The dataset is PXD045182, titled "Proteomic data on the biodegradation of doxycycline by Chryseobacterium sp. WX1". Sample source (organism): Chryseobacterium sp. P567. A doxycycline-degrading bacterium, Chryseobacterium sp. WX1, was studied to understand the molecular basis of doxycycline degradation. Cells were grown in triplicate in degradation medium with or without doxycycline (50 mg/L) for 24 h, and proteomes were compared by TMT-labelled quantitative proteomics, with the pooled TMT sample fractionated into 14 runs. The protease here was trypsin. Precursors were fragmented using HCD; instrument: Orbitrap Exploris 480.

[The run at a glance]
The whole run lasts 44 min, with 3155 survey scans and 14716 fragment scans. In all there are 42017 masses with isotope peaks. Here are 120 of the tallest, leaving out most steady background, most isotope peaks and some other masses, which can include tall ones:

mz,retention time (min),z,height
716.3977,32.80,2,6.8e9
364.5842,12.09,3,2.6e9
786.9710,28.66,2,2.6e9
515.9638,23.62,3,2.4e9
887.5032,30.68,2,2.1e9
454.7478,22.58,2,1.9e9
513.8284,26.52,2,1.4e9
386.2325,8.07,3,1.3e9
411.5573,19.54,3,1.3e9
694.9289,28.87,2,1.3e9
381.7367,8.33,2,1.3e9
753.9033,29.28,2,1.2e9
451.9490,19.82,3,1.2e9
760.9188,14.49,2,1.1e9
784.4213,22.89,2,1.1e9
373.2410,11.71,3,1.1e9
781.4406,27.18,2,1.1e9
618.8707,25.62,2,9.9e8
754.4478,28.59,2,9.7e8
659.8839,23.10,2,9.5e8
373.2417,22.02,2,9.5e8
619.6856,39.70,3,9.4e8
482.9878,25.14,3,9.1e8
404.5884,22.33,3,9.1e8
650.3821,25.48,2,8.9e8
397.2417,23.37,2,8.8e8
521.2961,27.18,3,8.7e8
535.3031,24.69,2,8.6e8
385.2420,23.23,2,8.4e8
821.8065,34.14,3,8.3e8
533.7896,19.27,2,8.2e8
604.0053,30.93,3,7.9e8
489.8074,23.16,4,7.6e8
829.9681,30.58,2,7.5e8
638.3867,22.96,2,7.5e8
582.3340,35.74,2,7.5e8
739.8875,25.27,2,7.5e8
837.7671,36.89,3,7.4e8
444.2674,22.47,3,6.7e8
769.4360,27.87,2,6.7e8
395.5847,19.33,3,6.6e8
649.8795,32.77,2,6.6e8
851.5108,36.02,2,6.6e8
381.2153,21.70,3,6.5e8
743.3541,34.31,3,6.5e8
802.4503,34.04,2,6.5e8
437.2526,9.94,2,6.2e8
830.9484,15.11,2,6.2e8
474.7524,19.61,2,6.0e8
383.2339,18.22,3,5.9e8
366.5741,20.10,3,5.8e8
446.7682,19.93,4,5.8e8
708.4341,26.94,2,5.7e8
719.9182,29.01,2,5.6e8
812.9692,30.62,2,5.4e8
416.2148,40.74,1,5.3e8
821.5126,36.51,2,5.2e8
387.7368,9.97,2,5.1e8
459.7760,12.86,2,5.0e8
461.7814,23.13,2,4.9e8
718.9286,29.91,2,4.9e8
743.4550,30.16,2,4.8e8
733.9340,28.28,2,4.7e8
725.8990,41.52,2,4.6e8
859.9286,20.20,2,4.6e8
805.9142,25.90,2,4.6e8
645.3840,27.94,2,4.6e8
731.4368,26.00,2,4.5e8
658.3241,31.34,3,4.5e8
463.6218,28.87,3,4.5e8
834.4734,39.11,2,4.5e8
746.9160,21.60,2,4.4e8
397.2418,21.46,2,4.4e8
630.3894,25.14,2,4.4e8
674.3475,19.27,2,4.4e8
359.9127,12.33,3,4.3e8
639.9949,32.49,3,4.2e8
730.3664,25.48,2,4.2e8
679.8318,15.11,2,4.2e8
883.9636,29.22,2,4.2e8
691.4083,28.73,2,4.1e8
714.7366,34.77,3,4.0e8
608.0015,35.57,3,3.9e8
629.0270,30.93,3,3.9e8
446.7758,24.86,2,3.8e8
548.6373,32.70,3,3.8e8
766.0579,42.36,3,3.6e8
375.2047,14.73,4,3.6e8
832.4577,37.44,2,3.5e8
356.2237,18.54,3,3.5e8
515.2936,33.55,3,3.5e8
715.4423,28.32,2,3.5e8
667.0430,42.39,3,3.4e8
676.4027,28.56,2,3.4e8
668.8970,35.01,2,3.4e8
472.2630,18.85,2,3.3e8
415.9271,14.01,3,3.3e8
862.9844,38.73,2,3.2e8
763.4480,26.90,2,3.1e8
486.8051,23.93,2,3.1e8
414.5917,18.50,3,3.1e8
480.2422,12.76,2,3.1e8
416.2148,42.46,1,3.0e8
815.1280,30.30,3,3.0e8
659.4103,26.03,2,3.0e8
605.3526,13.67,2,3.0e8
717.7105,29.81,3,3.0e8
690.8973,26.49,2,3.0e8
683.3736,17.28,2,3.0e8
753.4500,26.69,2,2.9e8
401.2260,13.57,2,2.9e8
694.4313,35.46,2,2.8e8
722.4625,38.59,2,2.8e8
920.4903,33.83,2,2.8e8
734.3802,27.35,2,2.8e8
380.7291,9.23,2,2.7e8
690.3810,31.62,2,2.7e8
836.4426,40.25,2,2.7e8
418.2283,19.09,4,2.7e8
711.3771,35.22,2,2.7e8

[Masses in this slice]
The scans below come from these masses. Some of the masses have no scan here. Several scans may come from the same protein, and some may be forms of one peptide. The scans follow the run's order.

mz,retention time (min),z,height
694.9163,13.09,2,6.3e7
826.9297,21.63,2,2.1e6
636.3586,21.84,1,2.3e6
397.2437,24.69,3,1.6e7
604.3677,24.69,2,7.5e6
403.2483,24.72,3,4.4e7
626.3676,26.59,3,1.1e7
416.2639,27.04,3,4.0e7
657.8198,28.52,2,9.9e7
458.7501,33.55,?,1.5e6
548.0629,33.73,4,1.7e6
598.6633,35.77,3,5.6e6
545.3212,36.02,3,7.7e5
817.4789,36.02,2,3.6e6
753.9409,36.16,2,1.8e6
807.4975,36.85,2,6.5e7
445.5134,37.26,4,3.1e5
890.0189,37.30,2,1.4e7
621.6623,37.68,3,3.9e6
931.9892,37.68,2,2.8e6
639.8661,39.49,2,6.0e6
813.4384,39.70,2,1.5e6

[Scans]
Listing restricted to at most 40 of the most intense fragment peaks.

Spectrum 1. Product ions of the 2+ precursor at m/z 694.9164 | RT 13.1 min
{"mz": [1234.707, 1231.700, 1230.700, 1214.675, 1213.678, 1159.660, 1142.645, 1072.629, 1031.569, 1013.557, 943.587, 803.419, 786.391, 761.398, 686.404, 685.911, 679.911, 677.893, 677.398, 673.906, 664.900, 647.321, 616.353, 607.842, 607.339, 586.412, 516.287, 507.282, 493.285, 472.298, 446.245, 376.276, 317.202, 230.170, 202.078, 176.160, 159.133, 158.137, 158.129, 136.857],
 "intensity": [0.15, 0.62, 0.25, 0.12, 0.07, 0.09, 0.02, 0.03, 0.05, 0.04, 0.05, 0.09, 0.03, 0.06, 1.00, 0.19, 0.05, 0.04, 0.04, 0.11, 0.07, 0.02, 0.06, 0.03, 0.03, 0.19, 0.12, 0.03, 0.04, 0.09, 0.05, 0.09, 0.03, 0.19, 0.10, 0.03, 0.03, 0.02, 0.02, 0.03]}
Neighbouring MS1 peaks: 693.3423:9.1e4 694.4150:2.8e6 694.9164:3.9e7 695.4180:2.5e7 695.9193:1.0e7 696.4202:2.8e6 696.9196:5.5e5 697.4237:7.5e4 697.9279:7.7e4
Marked peaks:
tag ion: 230.170
b1: 317.202
y1: 376.276
b2: 446.245
y6++: 472.298
b7++: 507.282
y3: 586.412
b4: 647.321
prec-H2O++: 685.911
prec-NH3++: 686.404
b5-NH3: 786.391
b5: 803.419
y6: 943.587
b7: 1013.557
y7: 1072.629
Plausible peptides:
1. (+229.16)-SESNRPLK(+229.16) (0.95)
Protein: DNA-directed RNA polymerase subunit beta' (rpoC, A0A411DI51, Chryseobacterium indologenes)

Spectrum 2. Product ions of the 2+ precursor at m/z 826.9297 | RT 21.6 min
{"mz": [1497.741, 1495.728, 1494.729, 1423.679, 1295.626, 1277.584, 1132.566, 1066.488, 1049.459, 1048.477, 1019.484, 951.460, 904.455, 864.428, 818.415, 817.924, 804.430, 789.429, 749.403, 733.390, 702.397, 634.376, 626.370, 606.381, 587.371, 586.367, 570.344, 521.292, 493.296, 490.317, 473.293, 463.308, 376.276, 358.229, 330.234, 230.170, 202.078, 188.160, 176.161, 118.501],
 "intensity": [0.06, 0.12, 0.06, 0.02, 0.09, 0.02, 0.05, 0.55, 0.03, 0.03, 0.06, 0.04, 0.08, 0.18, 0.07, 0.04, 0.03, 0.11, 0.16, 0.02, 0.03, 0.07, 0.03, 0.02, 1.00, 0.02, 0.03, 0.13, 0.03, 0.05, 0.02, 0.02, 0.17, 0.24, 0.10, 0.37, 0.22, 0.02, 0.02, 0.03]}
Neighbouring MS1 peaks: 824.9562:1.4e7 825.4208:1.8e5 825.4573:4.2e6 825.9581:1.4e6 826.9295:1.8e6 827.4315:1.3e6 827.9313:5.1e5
Marked peaks:
tag ion: 230.170
a1: 330.234
b1: 358.229
y1: 376.276
y2-NH3: 473.293
y2: 490.317
a2: 493.296
b2: 521.292
y3-NH3: 570.344
y3: 587.371
a3: 606.381
b3: 634.376
y4: 702.397
b4: 749.403
y5: 789.429
prec-H2O++: 817.924
prec-NH3++: 818.415
b5: 864.428
y6: 904.455
b6: 951.460
y7: 1019.484
b7-H2O: 1048.477
b7-NH3: 1049.459
b7: 1066.488
y8: 1132.566
b9: 1277.584
y9: 1295.626
Plausible peptides:
1. (+229.16)-QYLDDSDPNK(+229.16) (0.99)
Protein: DNA-directed RNA polymerase subunit beta' (rpoC, A0A411DI51, Chryseobacterium indologenes)

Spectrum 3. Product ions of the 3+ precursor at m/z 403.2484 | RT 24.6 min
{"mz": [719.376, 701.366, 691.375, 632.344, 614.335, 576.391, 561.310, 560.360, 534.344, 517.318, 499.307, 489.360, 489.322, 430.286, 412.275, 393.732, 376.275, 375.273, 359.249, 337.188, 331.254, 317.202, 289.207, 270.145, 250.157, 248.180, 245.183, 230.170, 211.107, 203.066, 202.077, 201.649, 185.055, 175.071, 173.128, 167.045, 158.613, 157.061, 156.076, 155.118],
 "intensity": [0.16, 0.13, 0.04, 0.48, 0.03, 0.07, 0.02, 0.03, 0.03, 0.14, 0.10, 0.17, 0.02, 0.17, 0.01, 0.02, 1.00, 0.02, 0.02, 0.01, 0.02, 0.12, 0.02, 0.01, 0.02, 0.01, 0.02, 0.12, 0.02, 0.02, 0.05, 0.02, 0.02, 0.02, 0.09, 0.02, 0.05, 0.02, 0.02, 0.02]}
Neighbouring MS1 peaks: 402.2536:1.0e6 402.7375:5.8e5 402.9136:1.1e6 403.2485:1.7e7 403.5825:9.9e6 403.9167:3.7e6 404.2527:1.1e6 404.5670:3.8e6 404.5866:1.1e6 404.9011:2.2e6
Marked peaks:
int(SD-CO): 175.071
int(SD-H2O): 185.055
int(SD): 203.066
tag ion: 230.170
y2++: 245.183
a1: 289.207
b1: 317.202
y1-NH3: 359.249
y1: 376.275
b2-H2O: 412.275
b2: 430.286
a3: 489.322
y2: 489.360
b3-H2O: 499.307
b3: 517.318
y3: 576.391
b4-H2O: 614.335
b4: 632.344
b5-H2O: 701.366
b5: 719.376
Plausible peptides:
1. (+229.16)-SLSDSLK(+229.16) (0.95)
Protein: DNA-directed RNA polymerase subunit beta' (rpoC, A0A411DI51, Chryseobacterium indologenes)

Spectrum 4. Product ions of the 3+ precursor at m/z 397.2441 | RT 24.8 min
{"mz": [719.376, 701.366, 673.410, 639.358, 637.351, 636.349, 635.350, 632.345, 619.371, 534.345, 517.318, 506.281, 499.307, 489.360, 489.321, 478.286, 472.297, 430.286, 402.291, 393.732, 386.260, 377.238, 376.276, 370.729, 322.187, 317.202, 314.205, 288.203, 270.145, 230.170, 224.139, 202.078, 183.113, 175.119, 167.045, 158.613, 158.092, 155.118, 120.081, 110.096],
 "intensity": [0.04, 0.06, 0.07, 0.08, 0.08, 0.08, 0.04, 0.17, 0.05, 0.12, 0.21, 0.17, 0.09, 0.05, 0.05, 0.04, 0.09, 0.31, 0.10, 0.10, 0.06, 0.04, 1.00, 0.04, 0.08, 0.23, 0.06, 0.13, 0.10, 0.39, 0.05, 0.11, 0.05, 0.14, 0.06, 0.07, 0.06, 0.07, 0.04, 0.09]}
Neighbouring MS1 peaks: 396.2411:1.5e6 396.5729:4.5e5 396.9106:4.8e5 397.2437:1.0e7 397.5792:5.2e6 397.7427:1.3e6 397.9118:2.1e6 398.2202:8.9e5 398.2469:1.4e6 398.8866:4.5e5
Relative to scan 3, the neutral mass is about 18.01 Da lighter. Shared peaks include scan 3's b1, b2, b3, b4, y1 and y2. Shifted by that mass: scan 3's b5 to 701.366.
Marked peaks:
int(S(-18.01)L-CO): 155.118
int(S(-18.01)L): 183.113
tag ion: 230.170
b1: 317.202
y1: 376.276
a2: 402.291
b2: 430.286
a3: 489.321
y2: 489.360
b3-H2O: 499.307
b3: 517.318
b4: 632.345
y4: 673.410
b5: 701.366
Plausible peptides:
1. (+229.16)-SLSDS(-18.01)LK(+229.16) (0.85)
2. something unlisted (0.15)
Protein: DNA-directed RNA polymerase subunit beta' (rpoC, A0A411DI51, Chryseobacterium indologenes)

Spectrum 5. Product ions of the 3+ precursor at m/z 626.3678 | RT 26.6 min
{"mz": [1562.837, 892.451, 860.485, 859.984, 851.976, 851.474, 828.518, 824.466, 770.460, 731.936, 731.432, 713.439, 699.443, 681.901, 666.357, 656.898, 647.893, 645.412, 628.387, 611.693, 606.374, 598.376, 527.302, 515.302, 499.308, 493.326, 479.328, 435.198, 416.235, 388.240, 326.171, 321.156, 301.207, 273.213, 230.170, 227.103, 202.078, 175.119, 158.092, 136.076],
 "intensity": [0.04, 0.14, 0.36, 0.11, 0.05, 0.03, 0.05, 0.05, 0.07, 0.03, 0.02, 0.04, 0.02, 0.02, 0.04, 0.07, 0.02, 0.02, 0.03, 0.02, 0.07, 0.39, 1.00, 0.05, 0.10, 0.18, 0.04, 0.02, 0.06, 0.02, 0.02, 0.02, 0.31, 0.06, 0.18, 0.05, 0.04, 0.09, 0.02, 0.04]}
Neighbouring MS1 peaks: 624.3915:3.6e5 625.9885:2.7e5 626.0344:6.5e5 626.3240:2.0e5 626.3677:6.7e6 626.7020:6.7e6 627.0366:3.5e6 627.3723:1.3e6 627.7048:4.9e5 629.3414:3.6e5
Marked peaks:
imm. Y: 136.076
y1-NH3: 158.092
y1: 175.119
tag ion: 230.170
y2-NH3: 321.156
a2: 388.240
b2: 416.235
y3-NH3: 435.198
b5++: 493.326
b3: 515.302
b7++: 606.374
b4: 628.387
b8-H2O++: 647.893
b8++: 656.898
y5: 666.357
y9++: 681.901
b9++: 713.439
y10++: 731.432
y10++ iso1: 731.936
b10++: 770.460
y7: 892.451
Plausible peptides:
1. (+229.16)-GEVLK(+229.16)PETINYR (0.99)
Protein: DNA-directed RNA polymerase subunit beta' (rpoC, A0A411DI51, Chryseobacterium indologenes)

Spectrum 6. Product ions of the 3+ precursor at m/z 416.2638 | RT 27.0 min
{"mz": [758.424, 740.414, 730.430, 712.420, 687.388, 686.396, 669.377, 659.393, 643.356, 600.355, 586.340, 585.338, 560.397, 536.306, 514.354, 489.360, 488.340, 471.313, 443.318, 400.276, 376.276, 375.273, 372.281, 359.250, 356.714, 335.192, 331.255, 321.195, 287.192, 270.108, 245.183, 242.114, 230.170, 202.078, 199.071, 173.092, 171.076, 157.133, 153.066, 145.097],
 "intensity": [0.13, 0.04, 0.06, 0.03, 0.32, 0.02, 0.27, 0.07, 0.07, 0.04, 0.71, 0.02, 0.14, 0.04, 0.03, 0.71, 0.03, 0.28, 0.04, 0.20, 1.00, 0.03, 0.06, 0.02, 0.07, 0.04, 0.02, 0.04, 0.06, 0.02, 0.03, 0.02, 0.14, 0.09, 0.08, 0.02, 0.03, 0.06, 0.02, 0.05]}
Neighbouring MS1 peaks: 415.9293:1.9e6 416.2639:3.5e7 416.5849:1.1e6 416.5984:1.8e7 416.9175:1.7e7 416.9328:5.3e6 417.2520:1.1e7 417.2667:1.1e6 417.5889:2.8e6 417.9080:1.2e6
Marked peaks:
int(TA-CO): 145.097
int(TA): 173.092
tag ion: 230.170
y2++: 245.183
b1: 287.192
y1-NH3: 359.250
a2: 372.281
y1: 376.276
b2: 400.276
a3: 443.318
b3: 471.313
y2: 489.360
y3: 560.397
b4: 586.340
a5: 659.393
b5-H2O: 669.377
b5: 687.388
a6: 730.430
b6-H2O: 740.414
b6: 758.424
Plausible peptides:
1. (+229.16)-GLADTALK(+229.16) (0.99)
Protein: DNA-directed RNA polymerase subunit beta' (rpoC, A0A411DI51, Chryseobacterium indologenes)

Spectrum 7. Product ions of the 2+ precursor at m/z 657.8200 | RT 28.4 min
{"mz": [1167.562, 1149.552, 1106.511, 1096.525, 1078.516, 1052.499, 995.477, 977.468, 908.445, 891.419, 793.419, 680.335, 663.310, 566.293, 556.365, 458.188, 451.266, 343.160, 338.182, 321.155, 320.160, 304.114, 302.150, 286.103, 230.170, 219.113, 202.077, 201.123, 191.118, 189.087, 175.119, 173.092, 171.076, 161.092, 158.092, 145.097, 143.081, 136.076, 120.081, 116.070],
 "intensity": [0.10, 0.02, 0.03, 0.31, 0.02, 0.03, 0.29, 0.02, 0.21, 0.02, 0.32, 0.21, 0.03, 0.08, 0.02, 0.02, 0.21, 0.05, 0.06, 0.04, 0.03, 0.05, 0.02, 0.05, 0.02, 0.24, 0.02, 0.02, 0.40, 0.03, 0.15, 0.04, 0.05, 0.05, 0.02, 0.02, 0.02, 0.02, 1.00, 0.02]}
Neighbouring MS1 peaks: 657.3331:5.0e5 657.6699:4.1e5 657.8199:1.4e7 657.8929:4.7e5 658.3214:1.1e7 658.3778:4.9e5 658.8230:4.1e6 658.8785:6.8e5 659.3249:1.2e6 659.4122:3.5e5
Marked peaks:
imm. F: 120.081
imm. Y: 136.076
int(AT-CO): 145.097
y1-NH3: 158.092
int(TS-CO): 161.092
int(TS-H2O): 171.076
int(AT): 173.092
y1: 175.119
int(TS): 189.087
a2: 191.118
b2: 219.113
int(TSD-H2O): 286.103
b3-H2O: 302.150
int(TSD): 304.114
b3: 320.160
y2-NH3: 321.155
y2: 338.182
int(DLN): 343.160
y3: 451.266
int(DLND): 458.188
y4: 566.293
y5-NH3: 663.310
y5: 680.335
y6: 793.419
y7-NH3: 891.419
y7: 908.445
y8: 995.477
y9-H2O: 1078.516
y9: 1096.525
y10-H2O: 1149.552
y10: 1167.562
Plausible peptides:
1. FATSDLNDLYR (0.99)
Protein: DNA-directed RNA polymerase subunit beta' (rpoC, A0A411DI51, Chryseobacterium indologenes)

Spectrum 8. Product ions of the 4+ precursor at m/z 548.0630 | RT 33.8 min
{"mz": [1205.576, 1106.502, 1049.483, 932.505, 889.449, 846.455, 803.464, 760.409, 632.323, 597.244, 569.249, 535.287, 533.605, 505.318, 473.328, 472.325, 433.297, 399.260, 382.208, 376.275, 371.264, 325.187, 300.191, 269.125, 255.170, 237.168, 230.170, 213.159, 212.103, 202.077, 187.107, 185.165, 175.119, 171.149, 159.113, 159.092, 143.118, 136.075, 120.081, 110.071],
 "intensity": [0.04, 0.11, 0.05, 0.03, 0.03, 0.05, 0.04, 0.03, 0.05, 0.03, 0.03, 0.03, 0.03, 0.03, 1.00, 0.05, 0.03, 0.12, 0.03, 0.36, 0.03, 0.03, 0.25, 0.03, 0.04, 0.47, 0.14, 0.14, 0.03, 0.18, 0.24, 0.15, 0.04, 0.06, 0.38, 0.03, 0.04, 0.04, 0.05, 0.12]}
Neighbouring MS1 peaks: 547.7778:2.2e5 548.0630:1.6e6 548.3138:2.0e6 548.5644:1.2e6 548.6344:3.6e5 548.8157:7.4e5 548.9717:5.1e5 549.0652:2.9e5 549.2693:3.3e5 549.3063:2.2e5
Marked peaks:
imm. H: 110.071
a2: 159.113
int(VI-CO): 185.165
b2: 187.107
int(PN): 212.103
int(VI): 213.159
tag ion: 230.170
y2++: 237.168
int(GPN): 269.125
b3: 300.191
int(PNL): 325.187
a4: 371.264
y1: 376.275
int(GPNL): 382.208
b4: 399.260
y2: 473.328
y7++: 535.287
y11-H2O++: 760.409
y5: 803.464
y13++: 846.455
y6: 932.505
Plausible peptides:
1. SVIVVGPNLQLHEC(+57.02)GIPK(+229.16) (0.99)
Protein: DNA-directed RNA polymerase subunit beta' (rpoC, A0A411DI51, Chryseobacterium indologenes)

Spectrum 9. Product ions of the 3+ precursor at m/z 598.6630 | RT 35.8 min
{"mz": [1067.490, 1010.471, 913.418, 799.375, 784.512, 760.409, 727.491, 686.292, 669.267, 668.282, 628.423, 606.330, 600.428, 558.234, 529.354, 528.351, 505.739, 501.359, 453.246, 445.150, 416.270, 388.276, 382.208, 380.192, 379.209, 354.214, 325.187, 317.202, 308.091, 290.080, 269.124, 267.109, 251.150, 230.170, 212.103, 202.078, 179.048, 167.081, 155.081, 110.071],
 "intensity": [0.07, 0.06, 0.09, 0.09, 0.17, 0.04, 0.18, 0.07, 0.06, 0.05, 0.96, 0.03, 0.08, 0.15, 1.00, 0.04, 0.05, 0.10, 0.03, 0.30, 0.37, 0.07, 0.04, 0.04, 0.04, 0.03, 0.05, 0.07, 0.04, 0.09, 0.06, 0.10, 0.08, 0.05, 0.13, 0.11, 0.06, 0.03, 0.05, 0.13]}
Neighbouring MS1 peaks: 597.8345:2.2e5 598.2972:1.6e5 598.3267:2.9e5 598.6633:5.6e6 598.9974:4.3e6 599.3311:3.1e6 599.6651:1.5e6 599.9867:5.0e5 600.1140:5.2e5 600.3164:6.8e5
Marked peaks:
imm. H: 110.071
int(GP): 155.081
y1: 179.048
int(PN): 212.103
tag ion: 230.170
int(LH): 251.150
int(HE): 267.109
int(GPN): 269.124
y2-H2O: 290.080
y2: 308.091
b1: 317.202
int(PNL): 325.187
int(QLH): 379.209
int(LHE): 380.192
int(GPNL): 382.208
a2: 388.276
b2: 416.270
y3: 445.150
int(PNLQ): 453.246
a3: 501.359
y8++: 505.739
b3: 529.354
y4: 558.234
a4: 600.428
b4: 628.423
y5-H2O: 668.282
y5-NH3: 669.267
y5: 686.292
b5: 727.491
b6: 784.512
y6: 799.375
y7: 913.418
y8: 1010.471
y9: 1067.490
Plausible peptides:
1. (+229.16)-SVIVVGPNLQLHEC(+57.02) (0.99)
Protein: DNA-directed RNA polymerase subunit beta' (rpoC, A0A411DI51, Chryseobacterium indologenes)

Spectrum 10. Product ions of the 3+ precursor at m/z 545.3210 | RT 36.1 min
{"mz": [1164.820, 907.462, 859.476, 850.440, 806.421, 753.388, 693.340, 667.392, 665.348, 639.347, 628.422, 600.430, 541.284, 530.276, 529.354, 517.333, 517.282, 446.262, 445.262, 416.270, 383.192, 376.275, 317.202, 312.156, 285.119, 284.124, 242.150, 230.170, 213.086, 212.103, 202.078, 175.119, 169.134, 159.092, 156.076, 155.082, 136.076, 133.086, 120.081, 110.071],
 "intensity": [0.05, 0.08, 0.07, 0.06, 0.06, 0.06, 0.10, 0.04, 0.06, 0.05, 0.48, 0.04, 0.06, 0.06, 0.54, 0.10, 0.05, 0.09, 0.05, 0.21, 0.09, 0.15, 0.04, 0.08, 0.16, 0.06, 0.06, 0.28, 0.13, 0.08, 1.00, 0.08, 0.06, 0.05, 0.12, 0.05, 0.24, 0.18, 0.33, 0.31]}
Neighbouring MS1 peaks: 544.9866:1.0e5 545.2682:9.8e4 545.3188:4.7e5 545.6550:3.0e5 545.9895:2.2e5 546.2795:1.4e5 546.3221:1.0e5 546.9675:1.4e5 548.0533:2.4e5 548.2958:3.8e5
Against scan 9, the neutral mass is about 160.03 Da lighter. The peaks in common include that scan's b1, b2, b3 and b4. Moved by the same mass: scan 9's y3 to 285.119 (y2 here), y6 to 639.347 (y5 here), y7 to 753.388 (y6 here), y8 to 850.440 (y7 here), y9 to 907.462 (y8 here).
Marked peaks:
imm. H: 110.071
tag ion: 230.170
y2: 285.119
b1: 317.202
b2: 416.270
b3: 529.354
a4: 600.430
b4: 628.422
y5: 639.347
y6: 753.388
y7: 850.440
y8: 907.462
Plausible peptides:
1. (+229.16)-SVIVVGPNLQLHE (0.99)
Protein: DNA-directed RNA polymerase subunit beta' (rpoC, A0A411DI51, Chryseobacterium indologenes)

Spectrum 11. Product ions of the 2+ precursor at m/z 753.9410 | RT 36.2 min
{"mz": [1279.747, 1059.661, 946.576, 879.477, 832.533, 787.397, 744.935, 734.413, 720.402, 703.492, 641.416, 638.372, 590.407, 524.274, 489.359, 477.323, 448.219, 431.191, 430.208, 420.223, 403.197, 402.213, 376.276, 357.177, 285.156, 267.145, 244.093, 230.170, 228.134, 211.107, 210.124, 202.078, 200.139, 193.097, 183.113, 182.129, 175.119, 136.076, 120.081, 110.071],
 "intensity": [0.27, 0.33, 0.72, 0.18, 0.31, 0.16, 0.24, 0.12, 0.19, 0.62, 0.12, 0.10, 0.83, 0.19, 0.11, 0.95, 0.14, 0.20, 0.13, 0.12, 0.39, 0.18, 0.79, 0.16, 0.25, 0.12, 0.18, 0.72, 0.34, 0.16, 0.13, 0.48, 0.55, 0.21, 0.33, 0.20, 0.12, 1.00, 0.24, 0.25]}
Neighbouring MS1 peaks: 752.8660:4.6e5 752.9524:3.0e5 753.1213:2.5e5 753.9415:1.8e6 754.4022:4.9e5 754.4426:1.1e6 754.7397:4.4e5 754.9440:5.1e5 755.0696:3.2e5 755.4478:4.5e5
Marked peaks:
imm. Y: 136.076
a2: 200.139
b2-H2O: 210.124
b2-NH3: 211.107
b2: 228.134
tag ion: 230.170
int(NE): 244.093
b3-H2O: 267.145
b3: 285.156
int(INE): 357.177
y1: 376.276
a4: 420.223
b4-H2O: 430.208
b4-NH3: 431.191
b4: 448.219
y2: 477.323
y3: 590.407
y4: 703.492
prec-H2O++: 744.935
y5: 832.533
y6: 946.576
y7: 1059.661
y9: 1279.747
Plausible peptides:
1. QVGYINELLTK(+229.16) (0.99)
Protein: DNA-directed RNA polymerase subunit beta' (rpoC, A0A411DI51, Chryseobacterium indologenes)

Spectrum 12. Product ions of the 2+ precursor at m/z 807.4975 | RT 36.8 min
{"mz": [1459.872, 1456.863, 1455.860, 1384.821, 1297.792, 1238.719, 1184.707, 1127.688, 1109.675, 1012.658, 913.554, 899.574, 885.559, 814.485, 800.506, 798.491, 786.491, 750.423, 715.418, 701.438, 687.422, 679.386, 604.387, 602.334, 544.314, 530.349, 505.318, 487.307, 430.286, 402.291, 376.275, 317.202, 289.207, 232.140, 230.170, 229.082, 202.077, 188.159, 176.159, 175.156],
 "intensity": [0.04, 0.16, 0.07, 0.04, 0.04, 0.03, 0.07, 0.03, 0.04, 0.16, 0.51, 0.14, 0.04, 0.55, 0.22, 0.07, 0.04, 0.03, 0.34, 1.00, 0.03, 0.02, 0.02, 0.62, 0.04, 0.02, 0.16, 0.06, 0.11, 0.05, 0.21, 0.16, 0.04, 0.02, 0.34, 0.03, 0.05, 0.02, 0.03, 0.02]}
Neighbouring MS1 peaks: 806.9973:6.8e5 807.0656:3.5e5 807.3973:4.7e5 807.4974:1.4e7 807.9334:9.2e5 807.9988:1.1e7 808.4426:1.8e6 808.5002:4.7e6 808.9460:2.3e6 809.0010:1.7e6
Marked peaks:
tag ion: 230.170
a1: 289.207
b1: 317.202
y1: 376.275
a2: 402.291
b2: 430.286
b3: 487.307
y2: 505.318
b4: 602.334
y3: 604.387
a5: 687.422
y4: 701.438
b5: 715.418
a6: 786.491
prec-H2O++: 798.491
y5: 800.506
b6: 814.485
a7: 885.559
y6: 899.574
b7: 913.554
y7: 1012.658
b9: 1109.675
y8: 1127.688
y9: 1184.707
b10: 1238.719
y10: 1297.792
Plausible peptides:
1. (+229.16)-SLGDIVVPVEK(+229.16) (0.99)
Protein: DNA-directed RNA polymerase subunit beta' (rpoC, A0A411DI51, Chryseobacterium indologenes)

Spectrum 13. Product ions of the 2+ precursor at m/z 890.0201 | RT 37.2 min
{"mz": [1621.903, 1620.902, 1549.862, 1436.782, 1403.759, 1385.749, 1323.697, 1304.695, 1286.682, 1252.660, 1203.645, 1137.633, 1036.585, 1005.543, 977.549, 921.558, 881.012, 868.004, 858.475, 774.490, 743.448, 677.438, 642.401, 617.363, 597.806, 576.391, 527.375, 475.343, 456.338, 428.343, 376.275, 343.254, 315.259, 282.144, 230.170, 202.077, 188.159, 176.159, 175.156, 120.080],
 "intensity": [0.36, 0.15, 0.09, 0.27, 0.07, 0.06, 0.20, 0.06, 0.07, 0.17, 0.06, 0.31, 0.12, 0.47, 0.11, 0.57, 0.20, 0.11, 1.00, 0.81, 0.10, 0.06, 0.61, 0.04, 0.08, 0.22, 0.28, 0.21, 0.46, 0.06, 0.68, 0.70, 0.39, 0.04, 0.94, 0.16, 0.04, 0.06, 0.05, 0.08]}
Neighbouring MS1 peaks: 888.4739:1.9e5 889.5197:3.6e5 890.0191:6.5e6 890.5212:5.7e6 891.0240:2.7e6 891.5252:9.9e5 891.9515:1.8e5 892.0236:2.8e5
Marked peaks:
imm. F: 120.080
tag ion: 230.170
a1: 315.259
b1: 343.254
y1: 376.275
a2: 428.343
b2: 456.338
y2: 475.343
b3: 527.375
y3: 576.391
b4: 642.401
y4: 677.438
b5: 743.448
y5: 774.490
b6: 858.475
prec-H2O++: 881.012
y6: 921.558
a7: 977.549
b7: 1005.543
y7: 1036.585
y8: 1137.633
b9: 1203.645
y9: 1252.660
b10-H2O: 1286.682
b10: 1304.695
y10: 1323.697
b11-H2O: 1385.749
b11: 1403.759
y11: 1436.782
Plausible peptides:
1. (+229.16)-ILADTDFPTTVK(+229.16) (0.99)
Protein: DNA-directed RNA polymerase subunit beta' (rpoC, A0A411DI51, Chryseobacterium indologenes)

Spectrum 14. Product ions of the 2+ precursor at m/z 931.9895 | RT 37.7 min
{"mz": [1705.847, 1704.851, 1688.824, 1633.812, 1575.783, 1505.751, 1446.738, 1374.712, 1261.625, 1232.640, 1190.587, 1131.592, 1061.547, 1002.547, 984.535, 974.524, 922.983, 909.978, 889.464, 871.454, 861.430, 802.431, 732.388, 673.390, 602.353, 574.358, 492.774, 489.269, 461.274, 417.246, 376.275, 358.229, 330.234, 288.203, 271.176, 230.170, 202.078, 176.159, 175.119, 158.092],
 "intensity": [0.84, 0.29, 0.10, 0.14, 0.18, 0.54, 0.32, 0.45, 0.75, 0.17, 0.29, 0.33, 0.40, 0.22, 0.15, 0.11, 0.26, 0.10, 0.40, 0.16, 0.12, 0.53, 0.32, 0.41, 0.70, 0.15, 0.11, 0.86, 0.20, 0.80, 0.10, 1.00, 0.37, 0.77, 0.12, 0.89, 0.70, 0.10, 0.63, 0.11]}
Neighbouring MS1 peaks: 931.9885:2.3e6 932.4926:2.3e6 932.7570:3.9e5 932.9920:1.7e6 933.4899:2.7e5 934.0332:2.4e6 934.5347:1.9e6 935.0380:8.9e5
Marked peaks:
y1-NH3: 158.092
y1: 175.119
tag ion: 230.170
y2-NH3: 271.176
y2: 288.203
a1: 330.234
b1: 358.229
y3: 417.246
a2: 461.274
b2: 489.269
a3: 574.358
b3: 602.353
b4: 673.390
y6: 732.388
b5: 802.431
y7: 861.430
b6-H2O: 871.454
b6: 889.464
prec-H2O++: 922.983
y8: 974.524
b7-H2O: 984.535
b7: 1002.547
y9: 1061.547
b8: 1131.592
y10: 1190.587
b9: 1232.640
y11: 1261.625
y12: 1374.712
b11: 1446.738
y13: 1505.751
b12: 1575.783
Plausible peptides:
1. (+229.16)-QMIAQ(+0.98)SIETVDEIR (0.99)
Protein: DNA-directed RNA polymerase subunit beta' (rpoC, A0A411DI51, Chryseobacterium indologenes)

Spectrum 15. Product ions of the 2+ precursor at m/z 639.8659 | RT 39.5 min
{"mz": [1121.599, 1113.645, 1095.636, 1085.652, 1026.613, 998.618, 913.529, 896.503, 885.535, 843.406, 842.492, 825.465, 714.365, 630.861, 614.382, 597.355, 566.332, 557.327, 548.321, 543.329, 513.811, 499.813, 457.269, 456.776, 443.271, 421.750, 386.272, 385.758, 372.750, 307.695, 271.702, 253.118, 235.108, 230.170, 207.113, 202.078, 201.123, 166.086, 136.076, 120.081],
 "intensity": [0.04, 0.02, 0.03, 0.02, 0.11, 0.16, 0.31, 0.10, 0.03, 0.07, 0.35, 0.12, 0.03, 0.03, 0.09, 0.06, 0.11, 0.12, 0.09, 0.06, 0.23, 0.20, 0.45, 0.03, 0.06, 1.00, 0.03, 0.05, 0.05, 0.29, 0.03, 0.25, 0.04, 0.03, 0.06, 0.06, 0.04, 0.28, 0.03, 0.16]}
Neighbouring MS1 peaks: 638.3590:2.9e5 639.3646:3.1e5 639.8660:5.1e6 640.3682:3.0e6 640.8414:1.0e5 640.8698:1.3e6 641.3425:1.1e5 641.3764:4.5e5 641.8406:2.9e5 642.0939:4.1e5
Marked peaks:
imm. F: 120.081
y1: 166.086
int(LS): 201.123
tag ion: 230.170
y2-H2O: 235.108
y2: 253.118
b1: 386.272
b5++: 421.750
b6++: 457.269
b7++: 513.811
b8-H2O++: 548.321
b8++: 557.327
b3-NH3: 597.355
b3: 614.382
prec-H2O++: 630.861
b5-NH3: 825.465
b5: 842.492
a6: 885.535
b6-NH3: 896.503
b6: 913.529
a7: 998.618
b7: 1026.613
a8: 1085.652
b8-H2O: 1095.636
b8: 1113.645
Plausible peptides:
1. (+229.16)-RIDLDALSF (0.99)
Protein: DNA-directed RNA polymerase subunit beta' (rpoC, A0A411DI51, Chryseobacterium indologenes)

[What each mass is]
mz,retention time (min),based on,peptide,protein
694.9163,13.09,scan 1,(+229.16)-SESNRPLK(+229.16),rpoC
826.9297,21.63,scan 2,(+229.16)-QYLDDSDPNK(+229.16),rpoC
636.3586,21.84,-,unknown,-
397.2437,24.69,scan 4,(+229.16)-SLSDS(-18.01)LK(+229.16),rpoC
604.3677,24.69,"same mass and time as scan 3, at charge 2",(+229.16)-SLSDSLK(+229.16),rpoC
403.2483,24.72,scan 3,(+229.16)-SLSDSLK(+229.16),rpoC
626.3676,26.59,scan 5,(+229.16)-GEVLK(+229.16)PETINYR,rpoC
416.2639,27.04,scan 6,(+229.16)-GLADTALK(+229.16),rpoC
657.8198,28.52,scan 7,FATSDLNDLYR,rpoC
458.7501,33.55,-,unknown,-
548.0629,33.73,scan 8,SVIVVGPNLQLHEC(+57.02)GIPK(+229.16),rpoC
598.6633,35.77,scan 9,(+229.16)-SVIVVGPNLQLHEC(+57.02),rpoC
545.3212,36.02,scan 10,(+229.16)-SVIVVGPNLQLHE,rpoC
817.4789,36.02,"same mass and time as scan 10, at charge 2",(+229.16)-SVIVVGPNLQLHE,rpoC
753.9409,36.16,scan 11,QVGYINELLTK(+229.16),rpoC
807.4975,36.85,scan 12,(+229.16)-SLGDIVVPVEK(+229.16),rpoC
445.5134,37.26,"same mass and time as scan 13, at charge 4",(+229.16)-ILADTDFPTTVK(+229.16),rpoC
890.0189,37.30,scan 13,(+229.16)-ILADTDFPTTVK(+229.16),rpoC
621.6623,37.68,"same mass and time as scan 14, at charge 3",(+229.16)-QMIAQ(+0.98)SIETVDEIR,rpoC
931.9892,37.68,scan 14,(+229.16)-QMIAQ(+0.98)SIETVDEIR,rpoC
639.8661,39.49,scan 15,(+229.16)-RIDLDALSF,rpoC
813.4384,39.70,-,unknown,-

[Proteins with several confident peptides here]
- Scans 1, 2, 3, 4, 5, 6, 7, 8, 9, 10, 11, 12, 13, 14 and 15: 14 peptides of DNA-directed RNA polymerase subunit beta' (rpoC, A0A411DI51, Chryseobacterium indologenes). These scans cover residues 29-40, 176-185, 201-209, 274-284, 332-346, 367-384, 600-610, 620-631, 652-662, 664-677 and 789-796 of its 1421 residues.